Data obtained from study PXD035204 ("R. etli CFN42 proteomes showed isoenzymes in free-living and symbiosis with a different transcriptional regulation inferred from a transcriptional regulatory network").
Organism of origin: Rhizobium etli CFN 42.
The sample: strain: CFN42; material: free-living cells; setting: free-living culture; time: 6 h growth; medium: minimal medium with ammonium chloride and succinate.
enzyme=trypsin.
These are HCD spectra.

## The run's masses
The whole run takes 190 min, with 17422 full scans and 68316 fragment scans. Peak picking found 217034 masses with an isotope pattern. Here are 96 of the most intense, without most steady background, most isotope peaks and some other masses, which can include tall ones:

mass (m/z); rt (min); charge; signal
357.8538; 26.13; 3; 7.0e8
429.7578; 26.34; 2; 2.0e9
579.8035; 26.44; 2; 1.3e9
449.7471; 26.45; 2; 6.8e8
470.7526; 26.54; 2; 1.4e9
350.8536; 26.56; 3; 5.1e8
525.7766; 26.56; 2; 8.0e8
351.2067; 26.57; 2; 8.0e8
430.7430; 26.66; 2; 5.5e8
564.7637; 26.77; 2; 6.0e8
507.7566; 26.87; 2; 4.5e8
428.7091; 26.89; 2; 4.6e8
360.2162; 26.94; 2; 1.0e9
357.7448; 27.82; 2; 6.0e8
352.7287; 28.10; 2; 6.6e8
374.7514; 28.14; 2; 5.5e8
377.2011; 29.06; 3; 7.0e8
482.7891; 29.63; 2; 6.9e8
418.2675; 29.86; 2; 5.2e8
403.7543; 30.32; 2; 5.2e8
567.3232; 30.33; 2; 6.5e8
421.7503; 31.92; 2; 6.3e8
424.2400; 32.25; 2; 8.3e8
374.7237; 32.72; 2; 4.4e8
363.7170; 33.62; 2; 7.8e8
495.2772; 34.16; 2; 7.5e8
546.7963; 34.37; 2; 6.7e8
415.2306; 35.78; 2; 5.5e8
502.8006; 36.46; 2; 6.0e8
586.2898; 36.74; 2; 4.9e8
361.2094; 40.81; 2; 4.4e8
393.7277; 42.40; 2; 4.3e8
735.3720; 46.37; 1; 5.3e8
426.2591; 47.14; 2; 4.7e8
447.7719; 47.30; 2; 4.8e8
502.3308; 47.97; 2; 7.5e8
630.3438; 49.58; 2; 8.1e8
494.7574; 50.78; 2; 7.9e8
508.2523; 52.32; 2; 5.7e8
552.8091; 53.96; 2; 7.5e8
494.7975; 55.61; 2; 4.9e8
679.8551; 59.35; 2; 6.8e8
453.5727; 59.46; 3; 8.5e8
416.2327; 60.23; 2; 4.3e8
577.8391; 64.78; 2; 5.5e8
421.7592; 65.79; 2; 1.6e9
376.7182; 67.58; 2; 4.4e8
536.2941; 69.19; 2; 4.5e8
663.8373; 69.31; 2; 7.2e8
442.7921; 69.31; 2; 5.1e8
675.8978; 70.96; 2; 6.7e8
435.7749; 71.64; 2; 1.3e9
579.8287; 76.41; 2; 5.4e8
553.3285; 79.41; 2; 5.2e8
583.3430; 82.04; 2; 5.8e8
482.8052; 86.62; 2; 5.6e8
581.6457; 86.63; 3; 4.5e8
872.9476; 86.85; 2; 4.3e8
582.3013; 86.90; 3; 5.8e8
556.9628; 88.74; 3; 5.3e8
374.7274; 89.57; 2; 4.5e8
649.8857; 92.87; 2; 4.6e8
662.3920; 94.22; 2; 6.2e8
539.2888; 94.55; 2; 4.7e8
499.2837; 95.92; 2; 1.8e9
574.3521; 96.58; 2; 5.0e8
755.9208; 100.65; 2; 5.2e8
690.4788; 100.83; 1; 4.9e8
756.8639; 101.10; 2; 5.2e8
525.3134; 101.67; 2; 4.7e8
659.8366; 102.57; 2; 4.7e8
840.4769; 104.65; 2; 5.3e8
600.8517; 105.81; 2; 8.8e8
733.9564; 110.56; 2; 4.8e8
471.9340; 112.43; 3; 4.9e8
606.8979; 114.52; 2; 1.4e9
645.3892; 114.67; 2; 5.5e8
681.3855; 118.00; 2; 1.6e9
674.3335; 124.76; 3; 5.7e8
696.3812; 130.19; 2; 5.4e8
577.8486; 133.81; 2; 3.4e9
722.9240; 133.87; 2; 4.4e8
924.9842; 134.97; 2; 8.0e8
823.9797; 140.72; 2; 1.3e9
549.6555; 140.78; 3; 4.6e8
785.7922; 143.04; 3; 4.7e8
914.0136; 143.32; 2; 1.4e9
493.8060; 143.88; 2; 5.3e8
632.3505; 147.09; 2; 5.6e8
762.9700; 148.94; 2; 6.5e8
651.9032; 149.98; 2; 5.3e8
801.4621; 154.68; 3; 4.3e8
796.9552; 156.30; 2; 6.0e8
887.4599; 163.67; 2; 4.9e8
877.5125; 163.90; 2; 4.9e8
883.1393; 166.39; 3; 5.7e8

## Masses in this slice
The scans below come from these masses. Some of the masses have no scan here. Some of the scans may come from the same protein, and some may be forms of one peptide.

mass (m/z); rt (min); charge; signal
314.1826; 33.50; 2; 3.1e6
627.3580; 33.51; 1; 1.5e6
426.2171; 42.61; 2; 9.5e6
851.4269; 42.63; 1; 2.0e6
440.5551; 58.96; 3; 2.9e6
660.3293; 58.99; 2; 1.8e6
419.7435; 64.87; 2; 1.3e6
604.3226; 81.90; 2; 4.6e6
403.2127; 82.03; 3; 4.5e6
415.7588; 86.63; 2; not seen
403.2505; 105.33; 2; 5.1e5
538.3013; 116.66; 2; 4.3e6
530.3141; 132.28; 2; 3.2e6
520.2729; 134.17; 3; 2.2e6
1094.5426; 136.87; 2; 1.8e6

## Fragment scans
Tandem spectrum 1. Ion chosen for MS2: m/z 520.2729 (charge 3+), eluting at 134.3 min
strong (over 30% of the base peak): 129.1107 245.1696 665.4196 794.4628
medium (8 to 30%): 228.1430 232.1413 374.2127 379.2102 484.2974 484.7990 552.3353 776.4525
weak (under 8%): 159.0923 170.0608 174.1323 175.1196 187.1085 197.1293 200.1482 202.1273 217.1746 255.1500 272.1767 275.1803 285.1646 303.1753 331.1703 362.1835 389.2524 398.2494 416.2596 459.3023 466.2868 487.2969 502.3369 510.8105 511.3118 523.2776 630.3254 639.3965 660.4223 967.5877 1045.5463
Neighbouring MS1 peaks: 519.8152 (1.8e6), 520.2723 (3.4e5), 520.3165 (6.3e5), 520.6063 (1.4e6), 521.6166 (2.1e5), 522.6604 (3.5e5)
Suggested sequence: WIDVENYHITLR
Estimated confidence: 90%
Protein: RNA 2',3'-cyclic phosphodiesterase (ligT, Q2K3A5)
Identified fragments: 175.1196 (y1), 389.2524 (y3), 502.3369 (y4), 639.3965 (y5), 1045.5463 (y8), 523.2776 (y8^2), 630.3254 (y10^2), 272.1767 (a2), 159.0923 (imm. W)

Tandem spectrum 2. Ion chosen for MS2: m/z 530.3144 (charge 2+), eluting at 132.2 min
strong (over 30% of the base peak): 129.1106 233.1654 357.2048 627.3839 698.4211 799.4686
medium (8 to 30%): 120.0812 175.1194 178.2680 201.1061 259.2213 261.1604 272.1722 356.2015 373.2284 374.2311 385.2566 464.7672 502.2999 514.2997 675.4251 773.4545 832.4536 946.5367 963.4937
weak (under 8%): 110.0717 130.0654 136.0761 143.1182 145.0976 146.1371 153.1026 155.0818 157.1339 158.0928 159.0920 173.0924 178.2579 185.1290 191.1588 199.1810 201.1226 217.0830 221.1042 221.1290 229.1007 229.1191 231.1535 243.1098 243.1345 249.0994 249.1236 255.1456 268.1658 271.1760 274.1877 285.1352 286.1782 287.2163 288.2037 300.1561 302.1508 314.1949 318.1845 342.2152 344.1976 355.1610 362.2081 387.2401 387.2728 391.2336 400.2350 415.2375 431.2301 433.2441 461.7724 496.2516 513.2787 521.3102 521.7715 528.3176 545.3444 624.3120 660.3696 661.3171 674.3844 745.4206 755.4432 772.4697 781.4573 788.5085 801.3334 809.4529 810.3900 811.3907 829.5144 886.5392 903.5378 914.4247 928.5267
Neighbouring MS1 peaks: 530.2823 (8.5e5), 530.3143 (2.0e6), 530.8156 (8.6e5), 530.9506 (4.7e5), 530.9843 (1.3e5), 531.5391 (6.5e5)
Suggested sequence: LFTALEIPR
Estimated confidence: 99%
Protein: RNA 2',3'-cyclic phosphodiesterase (ligT, Q2K3A5)
Identified fragments: 175.1194 (y1), 272.1722 (y2), 385.2566 (y3), 514.2997 (y4), 627.3839 (y5), 314.1949 (y5^2), 698.4211 (y6), 799.4686 (y7), 400.2350 (y7^2), 946.5367 (y8), 261.1604 (b2), 362.2081 (b3), 433.2441 (b4), 158.0928 (y1-17), 255.1456 (y2-17), 781.4573 (y7-18), 391.2336 (y7-18^2), 928.5267 (y8-18), 464.7672 (y8-18^2), 344.1976 (b3-18), 415.2375 (b4-18), 528.3176 (b5-18), 233.1654 (a2), 521.3102 (prec-18^2), 145.0976 (internal TA-28), 155.0818 (internal TA-18), 157.1339 (internal AL-28), 173.0924 (internal TA), 185.1290 (internal AL), 221.1290 (internal FT-28), 243.1345 (internal LE), 249.1236 (internal FT), 268.1658 (internal TAL-18), 286.1782 (internal TAL), 120.0812 (imm. F)

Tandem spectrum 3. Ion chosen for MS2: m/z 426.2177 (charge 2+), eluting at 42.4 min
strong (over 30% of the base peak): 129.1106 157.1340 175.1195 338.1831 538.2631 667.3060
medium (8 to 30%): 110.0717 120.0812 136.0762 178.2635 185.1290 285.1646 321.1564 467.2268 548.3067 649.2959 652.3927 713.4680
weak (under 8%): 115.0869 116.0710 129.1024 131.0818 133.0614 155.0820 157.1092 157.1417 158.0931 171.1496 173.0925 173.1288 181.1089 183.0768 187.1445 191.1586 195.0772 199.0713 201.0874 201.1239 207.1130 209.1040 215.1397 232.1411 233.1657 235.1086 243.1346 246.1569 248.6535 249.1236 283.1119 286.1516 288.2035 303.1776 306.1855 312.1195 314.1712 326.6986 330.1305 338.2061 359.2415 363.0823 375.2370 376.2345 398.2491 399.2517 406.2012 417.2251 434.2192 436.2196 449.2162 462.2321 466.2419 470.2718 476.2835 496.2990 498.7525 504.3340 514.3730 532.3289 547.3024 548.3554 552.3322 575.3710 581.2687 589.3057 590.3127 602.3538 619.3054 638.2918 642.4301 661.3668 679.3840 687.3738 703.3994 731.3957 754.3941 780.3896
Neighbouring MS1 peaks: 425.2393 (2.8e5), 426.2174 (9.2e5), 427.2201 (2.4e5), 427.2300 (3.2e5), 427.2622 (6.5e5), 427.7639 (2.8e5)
Suggested sequence: ALEAEYR
Estimated confidence: 99%
Protein: Outer membrane lipoprotein-related protein (lppA, Q2KAP3)
Identified fragments: 175.1195 (y1), 338.1831 (y2), 467.2268 (y3), 538.2631 (y4), 667.3060 (y5), 780.3896 (y6), 185.1290 (b2), 314.1712 (b3), 157.1092 (y1-18), 158.0931 (y1-17), 321.1564 (y2-17), 449.2162 (y3-18), 649.2959 (y5-18), 157.1340 (a2), 173.0925 (internal EA-28), 183.0768 (internal EA-18), 201.0874 (internal EA), 215.1397 (internal LE-28), 243.1346 (internal LE), 312.1195 (internal EAE-18), 330.1305 (internal EAE), 136.0762 (imm. Y)

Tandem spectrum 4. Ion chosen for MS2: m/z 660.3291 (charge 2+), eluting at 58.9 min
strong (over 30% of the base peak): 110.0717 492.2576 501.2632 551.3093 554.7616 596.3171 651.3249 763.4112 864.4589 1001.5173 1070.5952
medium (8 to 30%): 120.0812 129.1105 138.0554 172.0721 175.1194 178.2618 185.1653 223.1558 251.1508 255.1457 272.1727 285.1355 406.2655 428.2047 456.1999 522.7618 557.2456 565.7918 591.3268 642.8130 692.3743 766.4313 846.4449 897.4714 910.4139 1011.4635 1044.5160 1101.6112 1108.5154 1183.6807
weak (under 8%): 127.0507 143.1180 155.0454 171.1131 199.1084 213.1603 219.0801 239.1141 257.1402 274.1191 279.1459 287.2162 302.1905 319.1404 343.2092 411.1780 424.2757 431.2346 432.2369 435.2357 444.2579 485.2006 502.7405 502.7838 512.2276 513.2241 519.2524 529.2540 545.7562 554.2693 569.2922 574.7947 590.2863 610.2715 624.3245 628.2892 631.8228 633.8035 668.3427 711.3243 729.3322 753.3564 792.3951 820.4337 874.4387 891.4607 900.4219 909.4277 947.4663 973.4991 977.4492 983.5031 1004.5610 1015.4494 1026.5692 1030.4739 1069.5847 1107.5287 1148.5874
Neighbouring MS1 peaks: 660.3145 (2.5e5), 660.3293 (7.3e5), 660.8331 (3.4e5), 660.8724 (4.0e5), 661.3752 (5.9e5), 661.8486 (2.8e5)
Suggested sequence: GNFHTATFTAPR
Estimated confidence: 99%
Protein: RNA 2',3'-cyclic phosphodiesterase (ligT, Q2K3A5)
Identified fragments: 175.1194 (y1), 272.1727 (y2), 343.2092 (y3), 444.2579 (y4), 591.3268 (y5), 692.3743 (y6), 763.4112 (y7), 864.4589 (y8), 1001.5173 (y9), 501.2632 (y9^2), 1148.5874 (y10), 574.7947 (y10^2), 631.8228 (y11^2), 172.0721 (b2), 319.1404 (b3), 456.1999 (b4), 557.2456 (b5), 628.2892 (b6), 729.3322 (b7), 977.4492 (b9), 255.1457 (y2-17), 846.4449 (y8-18), 983.5031 (y9-18), 492.2576 (y9-18^2), 565.7918 (y10-18^2), 155.0454 (b2-17), 610.2715 (b6-18), 711.3243 (b7-18), 1030.4739 (b10-18), 428.2047 (a4), 529.2540 (a5), 651.3249 (prec-18^2), 239.1141 (internal HT), 257.1402 (internal FH-28), 285.1355 (internal FH), 110.0717 (imm. H), 120.0812 (imm. F)

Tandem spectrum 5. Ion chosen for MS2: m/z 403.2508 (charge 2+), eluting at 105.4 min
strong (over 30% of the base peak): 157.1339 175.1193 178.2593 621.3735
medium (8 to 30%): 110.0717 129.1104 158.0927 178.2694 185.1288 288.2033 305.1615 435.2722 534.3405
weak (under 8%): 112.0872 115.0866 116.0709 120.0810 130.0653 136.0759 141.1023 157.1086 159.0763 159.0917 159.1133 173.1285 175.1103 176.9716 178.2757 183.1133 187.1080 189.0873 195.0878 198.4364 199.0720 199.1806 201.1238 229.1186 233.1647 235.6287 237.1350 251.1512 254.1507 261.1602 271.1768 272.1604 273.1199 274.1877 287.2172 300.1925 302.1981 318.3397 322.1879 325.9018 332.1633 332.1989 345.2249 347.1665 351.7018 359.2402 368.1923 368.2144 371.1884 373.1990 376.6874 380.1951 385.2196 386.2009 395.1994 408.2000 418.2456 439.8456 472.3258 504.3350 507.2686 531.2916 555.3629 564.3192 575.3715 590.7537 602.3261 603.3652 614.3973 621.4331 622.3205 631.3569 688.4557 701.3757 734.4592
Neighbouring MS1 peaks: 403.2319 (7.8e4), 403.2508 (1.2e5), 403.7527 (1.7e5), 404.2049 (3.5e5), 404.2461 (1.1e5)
Suggested sequence: ALSVLFR
Estimated confidence: 99%
Protein: TadC pilus assembly protein (RHE_PE00315, Q2K0V3)
Identified fragments: 175.1193 (y1), 322.1879 (y2), 435.2722 (y3), 534.3405 (y4), 621.3735 (y5), 734.4592 (y6), 185.1288 (b2), 272.1604 (b3), 157.1086 (y1-18), 158.0927 (y1-17), 305.1615 (y2-17), 418.2456 (y3-17), 603.3652 (y5-18), 254.1507 (b3-18), 157.1339 (a2), 159.1133 (internal SV-28), 173.1285 (internal LS-28), 183.1133 (internal LS-18), 187.1080 (internal SV), 201.1238 (internal LS), 233.1647 (internal LF-28), 261.1602 (internal LF), 300.1925 (internal LSV), 112.0872 (imm. R-17), 120.0810 (imm. F)

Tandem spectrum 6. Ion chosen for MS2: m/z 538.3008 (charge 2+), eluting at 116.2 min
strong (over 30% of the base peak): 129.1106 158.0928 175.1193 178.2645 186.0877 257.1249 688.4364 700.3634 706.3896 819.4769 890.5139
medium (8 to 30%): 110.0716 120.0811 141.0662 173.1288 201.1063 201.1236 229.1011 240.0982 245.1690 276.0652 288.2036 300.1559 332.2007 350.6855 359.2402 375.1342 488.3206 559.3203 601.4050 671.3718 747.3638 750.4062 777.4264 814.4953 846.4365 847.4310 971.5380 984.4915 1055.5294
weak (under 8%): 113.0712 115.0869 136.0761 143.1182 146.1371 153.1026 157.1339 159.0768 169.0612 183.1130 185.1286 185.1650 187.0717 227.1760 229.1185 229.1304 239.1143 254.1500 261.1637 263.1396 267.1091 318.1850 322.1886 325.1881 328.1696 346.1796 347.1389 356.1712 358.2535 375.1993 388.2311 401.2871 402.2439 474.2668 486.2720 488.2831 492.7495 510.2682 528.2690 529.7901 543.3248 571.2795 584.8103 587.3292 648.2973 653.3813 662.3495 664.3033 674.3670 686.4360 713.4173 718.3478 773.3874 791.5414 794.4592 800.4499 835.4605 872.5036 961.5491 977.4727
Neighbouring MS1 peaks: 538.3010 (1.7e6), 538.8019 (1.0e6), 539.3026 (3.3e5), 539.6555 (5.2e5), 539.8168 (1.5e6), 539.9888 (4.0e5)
Suggested sequence: NAAMSLSLLR
Estimated confidence: 99%
Protein: RNA 2',3'-cyclic phosphodiesterase (ligT, Q2K3A5)
Identified fragments: 175.1193 (y1), 288.2036 (y2), 401.2871 (y3), 488.3206 (y4), 601.4050 (y5), 688.4364 (y6), 819.4769 (y7), 890.5139 (y8), 961.5491 (y9), 186.0877 (b2), 257.1249 (b3), 872.5036 (y8-18), 169.0612 (b2-17), 239.1143 (b3-18), 240.0982 (b3-17), 158.0928 (a2), 229.1304 (a3), 529.7901 (prec-17^2), 173.1288 (internal SL-28), 183.1130 (internal SL-18), 201.1236 (internal SL), 227.1760 (internal LL)
Likely also present: ADLAFAIAER (2+), giving 187.0717 (b2), 300.1559 (b3), 375.1993 (y3), 488.2831 (y4), 559.3203 (y5), 706.3896 (y6), 777.4264 (y7)

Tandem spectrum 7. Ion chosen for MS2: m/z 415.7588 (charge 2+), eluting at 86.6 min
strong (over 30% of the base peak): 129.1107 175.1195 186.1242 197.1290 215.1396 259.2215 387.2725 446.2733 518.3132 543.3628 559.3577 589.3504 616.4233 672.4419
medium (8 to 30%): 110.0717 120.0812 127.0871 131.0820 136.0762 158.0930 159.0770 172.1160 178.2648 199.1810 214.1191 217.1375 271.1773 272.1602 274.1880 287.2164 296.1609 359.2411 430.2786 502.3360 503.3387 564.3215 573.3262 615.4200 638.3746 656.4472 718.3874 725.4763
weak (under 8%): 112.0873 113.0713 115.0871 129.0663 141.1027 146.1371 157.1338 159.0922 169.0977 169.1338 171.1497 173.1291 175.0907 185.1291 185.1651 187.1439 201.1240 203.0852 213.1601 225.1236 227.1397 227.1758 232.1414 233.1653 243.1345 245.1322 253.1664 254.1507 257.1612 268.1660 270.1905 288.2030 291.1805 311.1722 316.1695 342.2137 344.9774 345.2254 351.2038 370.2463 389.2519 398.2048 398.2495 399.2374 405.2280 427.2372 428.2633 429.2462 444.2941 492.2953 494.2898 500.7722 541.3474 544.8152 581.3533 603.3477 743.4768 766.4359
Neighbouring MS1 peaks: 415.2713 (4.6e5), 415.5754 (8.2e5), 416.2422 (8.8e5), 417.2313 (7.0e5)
Suggested sequence: SAILSALR
Estimated confidence: 99%
Protein: Hypothetical conserved protein (RHE_PF00523, Q2JYC4)
Identified fragments: 175.1195 (y1), 288.2030 (y2), 359.2411 (y3), 446.2733 (y4), 559.3577 (y5), 672.4419 (y6), 743.4768 (y7), 159.0770 (b2), 272.1602 (b3), 158.0930 (y1-17), 271.1773 (y2-17), 342.2137 (y3-17), 428.2633 (y4-18), 429.2462 (y4-17), 541.3474 (y5-18), 254.1507 (b3-18), 131.0820 (a2), 112.0873 (imm. R-17)

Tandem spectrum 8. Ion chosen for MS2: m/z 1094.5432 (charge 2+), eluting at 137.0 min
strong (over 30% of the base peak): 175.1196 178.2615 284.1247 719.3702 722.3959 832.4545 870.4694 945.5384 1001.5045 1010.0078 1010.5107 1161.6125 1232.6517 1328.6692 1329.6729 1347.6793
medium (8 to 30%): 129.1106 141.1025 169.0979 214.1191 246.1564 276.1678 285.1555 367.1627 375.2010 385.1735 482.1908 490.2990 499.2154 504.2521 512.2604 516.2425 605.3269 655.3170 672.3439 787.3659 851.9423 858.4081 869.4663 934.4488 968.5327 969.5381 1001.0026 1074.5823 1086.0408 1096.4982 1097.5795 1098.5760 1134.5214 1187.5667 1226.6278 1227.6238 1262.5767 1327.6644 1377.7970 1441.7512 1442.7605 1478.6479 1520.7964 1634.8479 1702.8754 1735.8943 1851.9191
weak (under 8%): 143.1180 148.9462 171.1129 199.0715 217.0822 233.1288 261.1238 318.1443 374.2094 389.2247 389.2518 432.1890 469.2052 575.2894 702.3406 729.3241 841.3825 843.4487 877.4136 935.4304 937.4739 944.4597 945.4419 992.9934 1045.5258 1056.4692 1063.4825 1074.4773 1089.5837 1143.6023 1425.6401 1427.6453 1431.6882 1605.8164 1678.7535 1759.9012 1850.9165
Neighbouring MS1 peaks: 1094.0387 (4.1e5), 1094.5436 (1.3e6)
Suggested sequence: ESVGGGPYLTEEVFPLHEAR selected as M+1
Estimated confidence: 90%
Protein: RNA 2',3'-cyclic phosphodiesterase (ligT, Q2K3A5)
Identified fragments: 175.1196 (y1), 246.1564 (y2), 375.2010 (y3), 512.2604 (y4), 722.3959 (y6), 869.4663 (y7), 968.5327 (y8), 1097.5795 (y9), 1226.6278 (y10), 1327.6644 (y11), 217.0822 (b2), 199.0715 (b2-18), 469.2052 (b6-18), 729.3241 (b8-18), 870.4694 (y7 isotope), 969.5381 (y8 isotope), 1098.5760 (y9 isotope), 1227.6238 (y10 isotope), 1328.6692 (y11 isotope), 1329.6729 (y11 2nd isotope)

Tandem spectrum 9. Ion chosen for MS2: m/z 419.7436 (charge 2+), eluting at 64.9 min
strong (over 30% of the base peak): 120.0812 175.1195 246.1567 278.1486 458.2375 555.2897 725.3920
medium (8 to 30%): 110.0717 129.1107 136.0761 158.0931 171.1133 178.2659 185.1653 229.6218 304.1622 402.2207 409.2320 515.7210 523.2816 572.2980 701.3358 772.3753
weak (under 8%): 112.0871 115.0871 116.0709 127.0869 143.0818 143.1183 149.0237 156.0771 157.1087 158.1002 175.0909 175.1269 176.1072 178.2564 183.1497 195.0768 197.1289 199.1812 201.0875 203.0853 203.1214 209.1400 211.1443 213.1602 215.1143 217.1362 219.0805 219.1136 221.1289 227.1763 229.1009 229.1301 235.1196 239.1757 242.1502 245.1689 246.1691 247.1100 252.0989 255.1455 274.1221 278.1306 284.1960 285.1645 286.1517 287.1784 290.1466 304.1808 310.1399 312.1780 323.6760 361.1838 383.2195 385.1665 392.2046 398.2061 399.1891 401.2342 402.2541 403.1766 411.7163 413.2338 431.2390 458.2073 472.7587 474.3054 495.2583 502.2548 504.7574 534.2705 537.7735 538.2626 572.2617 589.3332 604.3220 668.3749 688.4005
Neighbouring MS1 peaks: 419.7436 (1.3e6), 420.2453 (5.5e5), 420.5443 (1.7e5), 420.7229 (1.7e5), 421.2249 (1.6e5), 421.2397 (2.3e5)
Suggested sequence: IGLPPDAR
Estimated confidence: 99%
Protein: RNA 2',3'-cyclic phosphodiesterase (ligT, Q2K3A5)
Identified fragments: 175.1195 (y1), 246.1567 (y2), 361.1838 (y3), 458.2375 (y4), 229.6218 (y4^2), 555.2897 (y5), 278.1486 (y5^2), 668.3749 (y6), 725.3920 (y7), 171.1133 (b2), 284.1960 (b3), 157.1087 (y1-18), 158.0931 (y1-17), 229.1301 (y2-17), 538.2626 (y5-17), 143.1183 (a2), 183.1497 (internal LP-28), 211.1443 (internal LP), 310.1399 (internal PPD), 112.0871 (imm. R-17)

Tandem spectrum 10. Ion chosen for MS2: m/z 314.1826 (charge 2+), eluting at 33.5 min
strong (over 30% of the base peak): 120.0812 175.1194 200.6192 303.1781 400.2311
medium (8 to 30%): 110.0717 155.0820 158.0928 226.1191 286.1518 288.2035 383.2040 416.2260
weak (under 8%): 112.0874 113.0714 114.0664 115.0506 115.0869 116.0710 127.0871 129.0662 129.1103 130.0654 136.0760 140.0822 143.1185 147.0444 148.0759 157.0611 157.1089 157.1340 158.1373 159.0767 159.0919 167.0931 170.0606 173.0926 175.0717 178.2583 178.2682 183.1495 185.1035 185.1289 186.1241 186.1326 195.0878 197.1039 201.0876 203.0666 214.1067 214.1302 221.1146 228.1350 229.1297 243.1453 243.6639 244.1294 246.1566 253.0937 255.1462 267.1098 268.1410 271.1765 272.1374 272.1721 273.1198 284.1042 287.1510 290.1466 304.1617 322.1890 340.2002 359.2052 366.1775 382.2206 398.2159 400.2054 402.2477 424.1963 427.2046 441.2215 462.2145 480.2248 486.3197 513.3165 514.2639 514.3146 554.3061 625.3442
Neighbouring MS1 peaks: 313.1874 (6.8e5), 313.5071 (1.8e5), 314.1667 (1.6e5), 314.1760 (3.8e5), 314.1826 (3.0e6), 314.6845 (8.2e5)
Suggested sequence: GGLPGAR
Estimated confidence: 95%
Protein: RNA 2',3'-cyclic phosphodiesterase (ligT, Q2K3A5)
Identified fragments: 175.1194 (y1), 246.1566 (y2), 303.1781 (y3), 400.2311 (y4), 200.6192 (y4^2), 513.3165 (y5), 115.0506 (b2), 228.1350 (b3), 157.1089 (y1-18), 158.0928 (y1-17), 229.1297 (y2-17), 286.1518 (y3-17), 382.2206 (y4-18), 383.2040 (y4-17), 127.0871 (internal PG-28), 129.0662 (internal GA), 155.0820 (internal PG), 226.1191 (internal PGA), 112.0874 (imm. R-17)

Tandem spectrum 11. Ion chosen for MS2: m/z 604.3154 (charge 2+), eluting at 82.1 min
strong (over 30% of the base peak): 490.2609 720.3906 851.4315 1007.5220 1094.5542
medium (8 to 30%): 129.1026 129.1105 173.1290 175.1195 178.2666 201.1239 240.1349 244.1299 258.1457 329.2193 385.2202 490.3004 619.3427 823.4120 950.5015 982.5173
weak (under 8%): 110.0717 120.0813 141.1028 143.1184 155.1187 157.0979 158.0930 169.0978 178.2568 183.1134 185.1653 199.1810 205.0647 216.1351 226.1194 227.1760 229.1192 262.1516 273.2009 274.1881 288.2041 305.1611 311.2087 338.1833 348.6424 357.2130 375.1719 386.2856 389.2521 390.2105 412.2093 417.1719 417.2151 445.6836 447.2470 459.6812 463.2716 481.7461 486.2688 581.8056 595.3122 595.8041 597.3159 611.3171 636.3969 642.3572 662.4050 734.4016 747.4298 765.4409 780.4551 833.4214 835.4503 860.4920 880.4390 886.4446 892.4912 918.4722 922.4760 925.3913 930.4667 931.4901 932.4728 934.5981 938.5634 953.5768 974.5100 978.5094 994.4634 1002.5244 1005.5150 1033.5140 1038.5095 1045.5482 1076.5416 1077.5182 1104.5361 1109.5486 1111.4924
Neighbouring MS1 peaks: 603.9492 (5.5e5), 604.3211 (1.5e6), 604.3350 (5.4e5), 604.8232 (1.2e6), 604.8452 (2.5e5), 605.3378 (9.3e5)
Suggested sequence: IDRPEFQFR
Estimated confidence: 98%
Protein: RNA 2',3'-cyclic phosphodiesterase (ligT, Q2K3A5)
Identified fragments: 175.1195 (y1), 597.3159 (y4), 823.4120 (y6), 412.2093 (y6^2), 490.2609 (y7^2), 229.1192 (b2), 385.2202 (b3), 611.3171 (b5), 886.4446 (b7), 1033.5140 (b8), 158.0930 (y1-17), 305.1611 (y2-17), 481.7461 (y7-17^2), 1077.5182 (y8-17), 201.1239 (a2), 1005.5150 (a8), 595.3122 (prec-18^2), 595.8041 (prec-17^2), 120.0813 (imm. F)
Likely also present: LSGVMTETTIR (2+), giving 258.1457 (b3), 288.2041 (y2), 357.2130 (b4), 389.2521 (y3), 490.3004 (y4), 619.3427 (y5), 720.3906 (y6), 851.4315 (y7), 950.5015 (y8), 1007.5220 (y9), 1094.5542 (y10)

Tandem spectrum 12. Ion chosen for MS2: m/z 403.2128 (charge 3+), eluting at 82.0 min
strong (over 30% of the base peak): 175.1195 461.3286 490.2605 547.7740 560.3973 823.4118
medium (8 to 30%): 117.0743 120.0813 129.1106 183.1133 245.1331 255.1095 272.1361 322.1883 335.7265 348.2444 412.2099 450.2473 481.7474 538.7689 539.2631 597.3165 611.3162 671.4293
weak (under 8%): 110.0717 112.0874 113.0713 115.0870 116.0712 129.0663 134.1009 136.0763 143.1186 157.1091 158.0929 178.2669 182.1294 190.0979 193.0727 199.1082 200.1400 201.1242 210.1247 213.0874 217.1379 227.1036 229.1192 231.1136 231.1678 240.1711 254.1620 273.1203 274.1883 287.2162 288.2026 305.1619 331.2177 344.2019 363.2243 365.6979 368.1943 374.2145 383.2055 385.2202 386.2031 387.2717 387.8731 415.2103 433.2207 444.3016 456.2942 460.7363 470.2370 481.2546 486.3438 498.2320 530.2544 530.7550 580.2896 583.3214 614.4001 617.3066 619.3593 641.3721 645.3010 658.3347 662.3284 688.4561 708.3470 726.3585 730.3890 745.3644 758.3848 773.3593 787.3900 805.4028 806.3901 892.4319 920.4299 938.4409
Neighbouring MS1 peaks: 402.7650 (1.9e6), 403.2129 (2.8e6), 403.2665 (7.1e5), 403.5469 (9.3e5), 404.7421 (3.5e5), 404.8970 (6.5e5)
The same neutral mass as scan 11, in a different charge state and at about the same time. Recurring here: that scan's b2, b3, b5, y1, y4, y6, y6^2 and y7^2.
Suggested sequence: IDRPEFQFR
Estimated confidence: 99%
Protein: RNA 2',3'-cyclic phosphodiesterase (ligT, Q2K3A5)
Identified fragments: 175.1195 (y1), 322.1883 (y2), 450.2473 (y3), 597.3165 (y4), 726.3585 (y5), 823.4118 (y6), 412.2099 (y6^2), 490.2605 (y7^2), 547.7740 (y8^2), 229.1192 (b2), 385.2202 (b3), 611.3162 (b5), 758.3848 (b6), 157.1091 (y1-18), 158.0929 (y1-17), 305.1619 (y2-17), 433.2207 (y3-17), 580.2896 (y4-17), 708.3470 (y5-18), 805.4028 (y6-18), 806.3901 (y6-17), 481.2546 (y7-18^2), 481.7474 (y7-17^2), 538.7689 (y8-18^2), 539.2631 (y8-17^2), 368.1943 (b3-17), 201.1242 (a2), 583.3214 (a5), 730.3890 (a6), 199.1082 (internal PE-28), 227.1036 (internal PE), 254.1620 (internal RP), 272.1361 (internal DR), 383.2055 (internal RPE), 498.2320 (internal DRPE), 112.0874 (imm. R-17), 120.0813 (imm. F)

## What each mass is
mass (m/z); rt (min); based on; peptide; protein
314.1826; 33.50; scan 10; GGLPGAR; ligT
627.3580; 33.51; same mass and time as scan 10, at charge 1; GGLPGAR; ligT
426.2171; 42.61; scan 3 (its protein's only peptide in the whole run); ALEAEYR; lppA (rests on one peptide)
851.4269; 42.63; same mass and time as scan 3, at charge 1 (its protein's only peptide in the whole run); ALEAEYR; lppA (rests on one peptide)
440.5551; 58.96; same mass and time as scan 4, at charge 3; GNFHTATFTAPR; ligT
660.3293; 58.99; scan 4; GNFHTATFTAPR; ligT
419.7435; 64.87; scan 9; IGLPPDAR; ligT
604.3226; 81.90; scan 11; IDRPEFQFR; ligT
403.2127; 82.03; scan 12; IDRPEFQFR; ligT
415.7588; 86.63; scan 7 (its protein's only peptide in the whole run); SAILSALR; Hypothetical conserved protein (Q2JYC4) (rests on one peptide)
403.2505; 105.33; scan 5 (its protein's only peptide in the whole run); ALSVLFR; TadC pilus assembly protein (Q2K0V3) (rests on one peptide)
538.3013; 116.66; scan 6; NAAMSLSLLR; ligT
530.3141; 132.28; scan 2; LFTALEIPR; ligT
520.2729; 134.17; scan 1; WIDVENYHITLR; ligT
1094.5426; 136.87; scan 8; ESVGGGPYLTEEVFPLHEAR selected as M+1; ligT

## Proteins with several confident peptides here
- Scans 1, 2, 4, 6, 8, 9, 10, 11 and 12: 8 peptides of RNA 2',3'-cyclic phosphodiesterase (ligT, Q2K3A5). These scans cover residues 4-41, 61-69, 108-115, 142-153 and 161-180 of its 197 residues.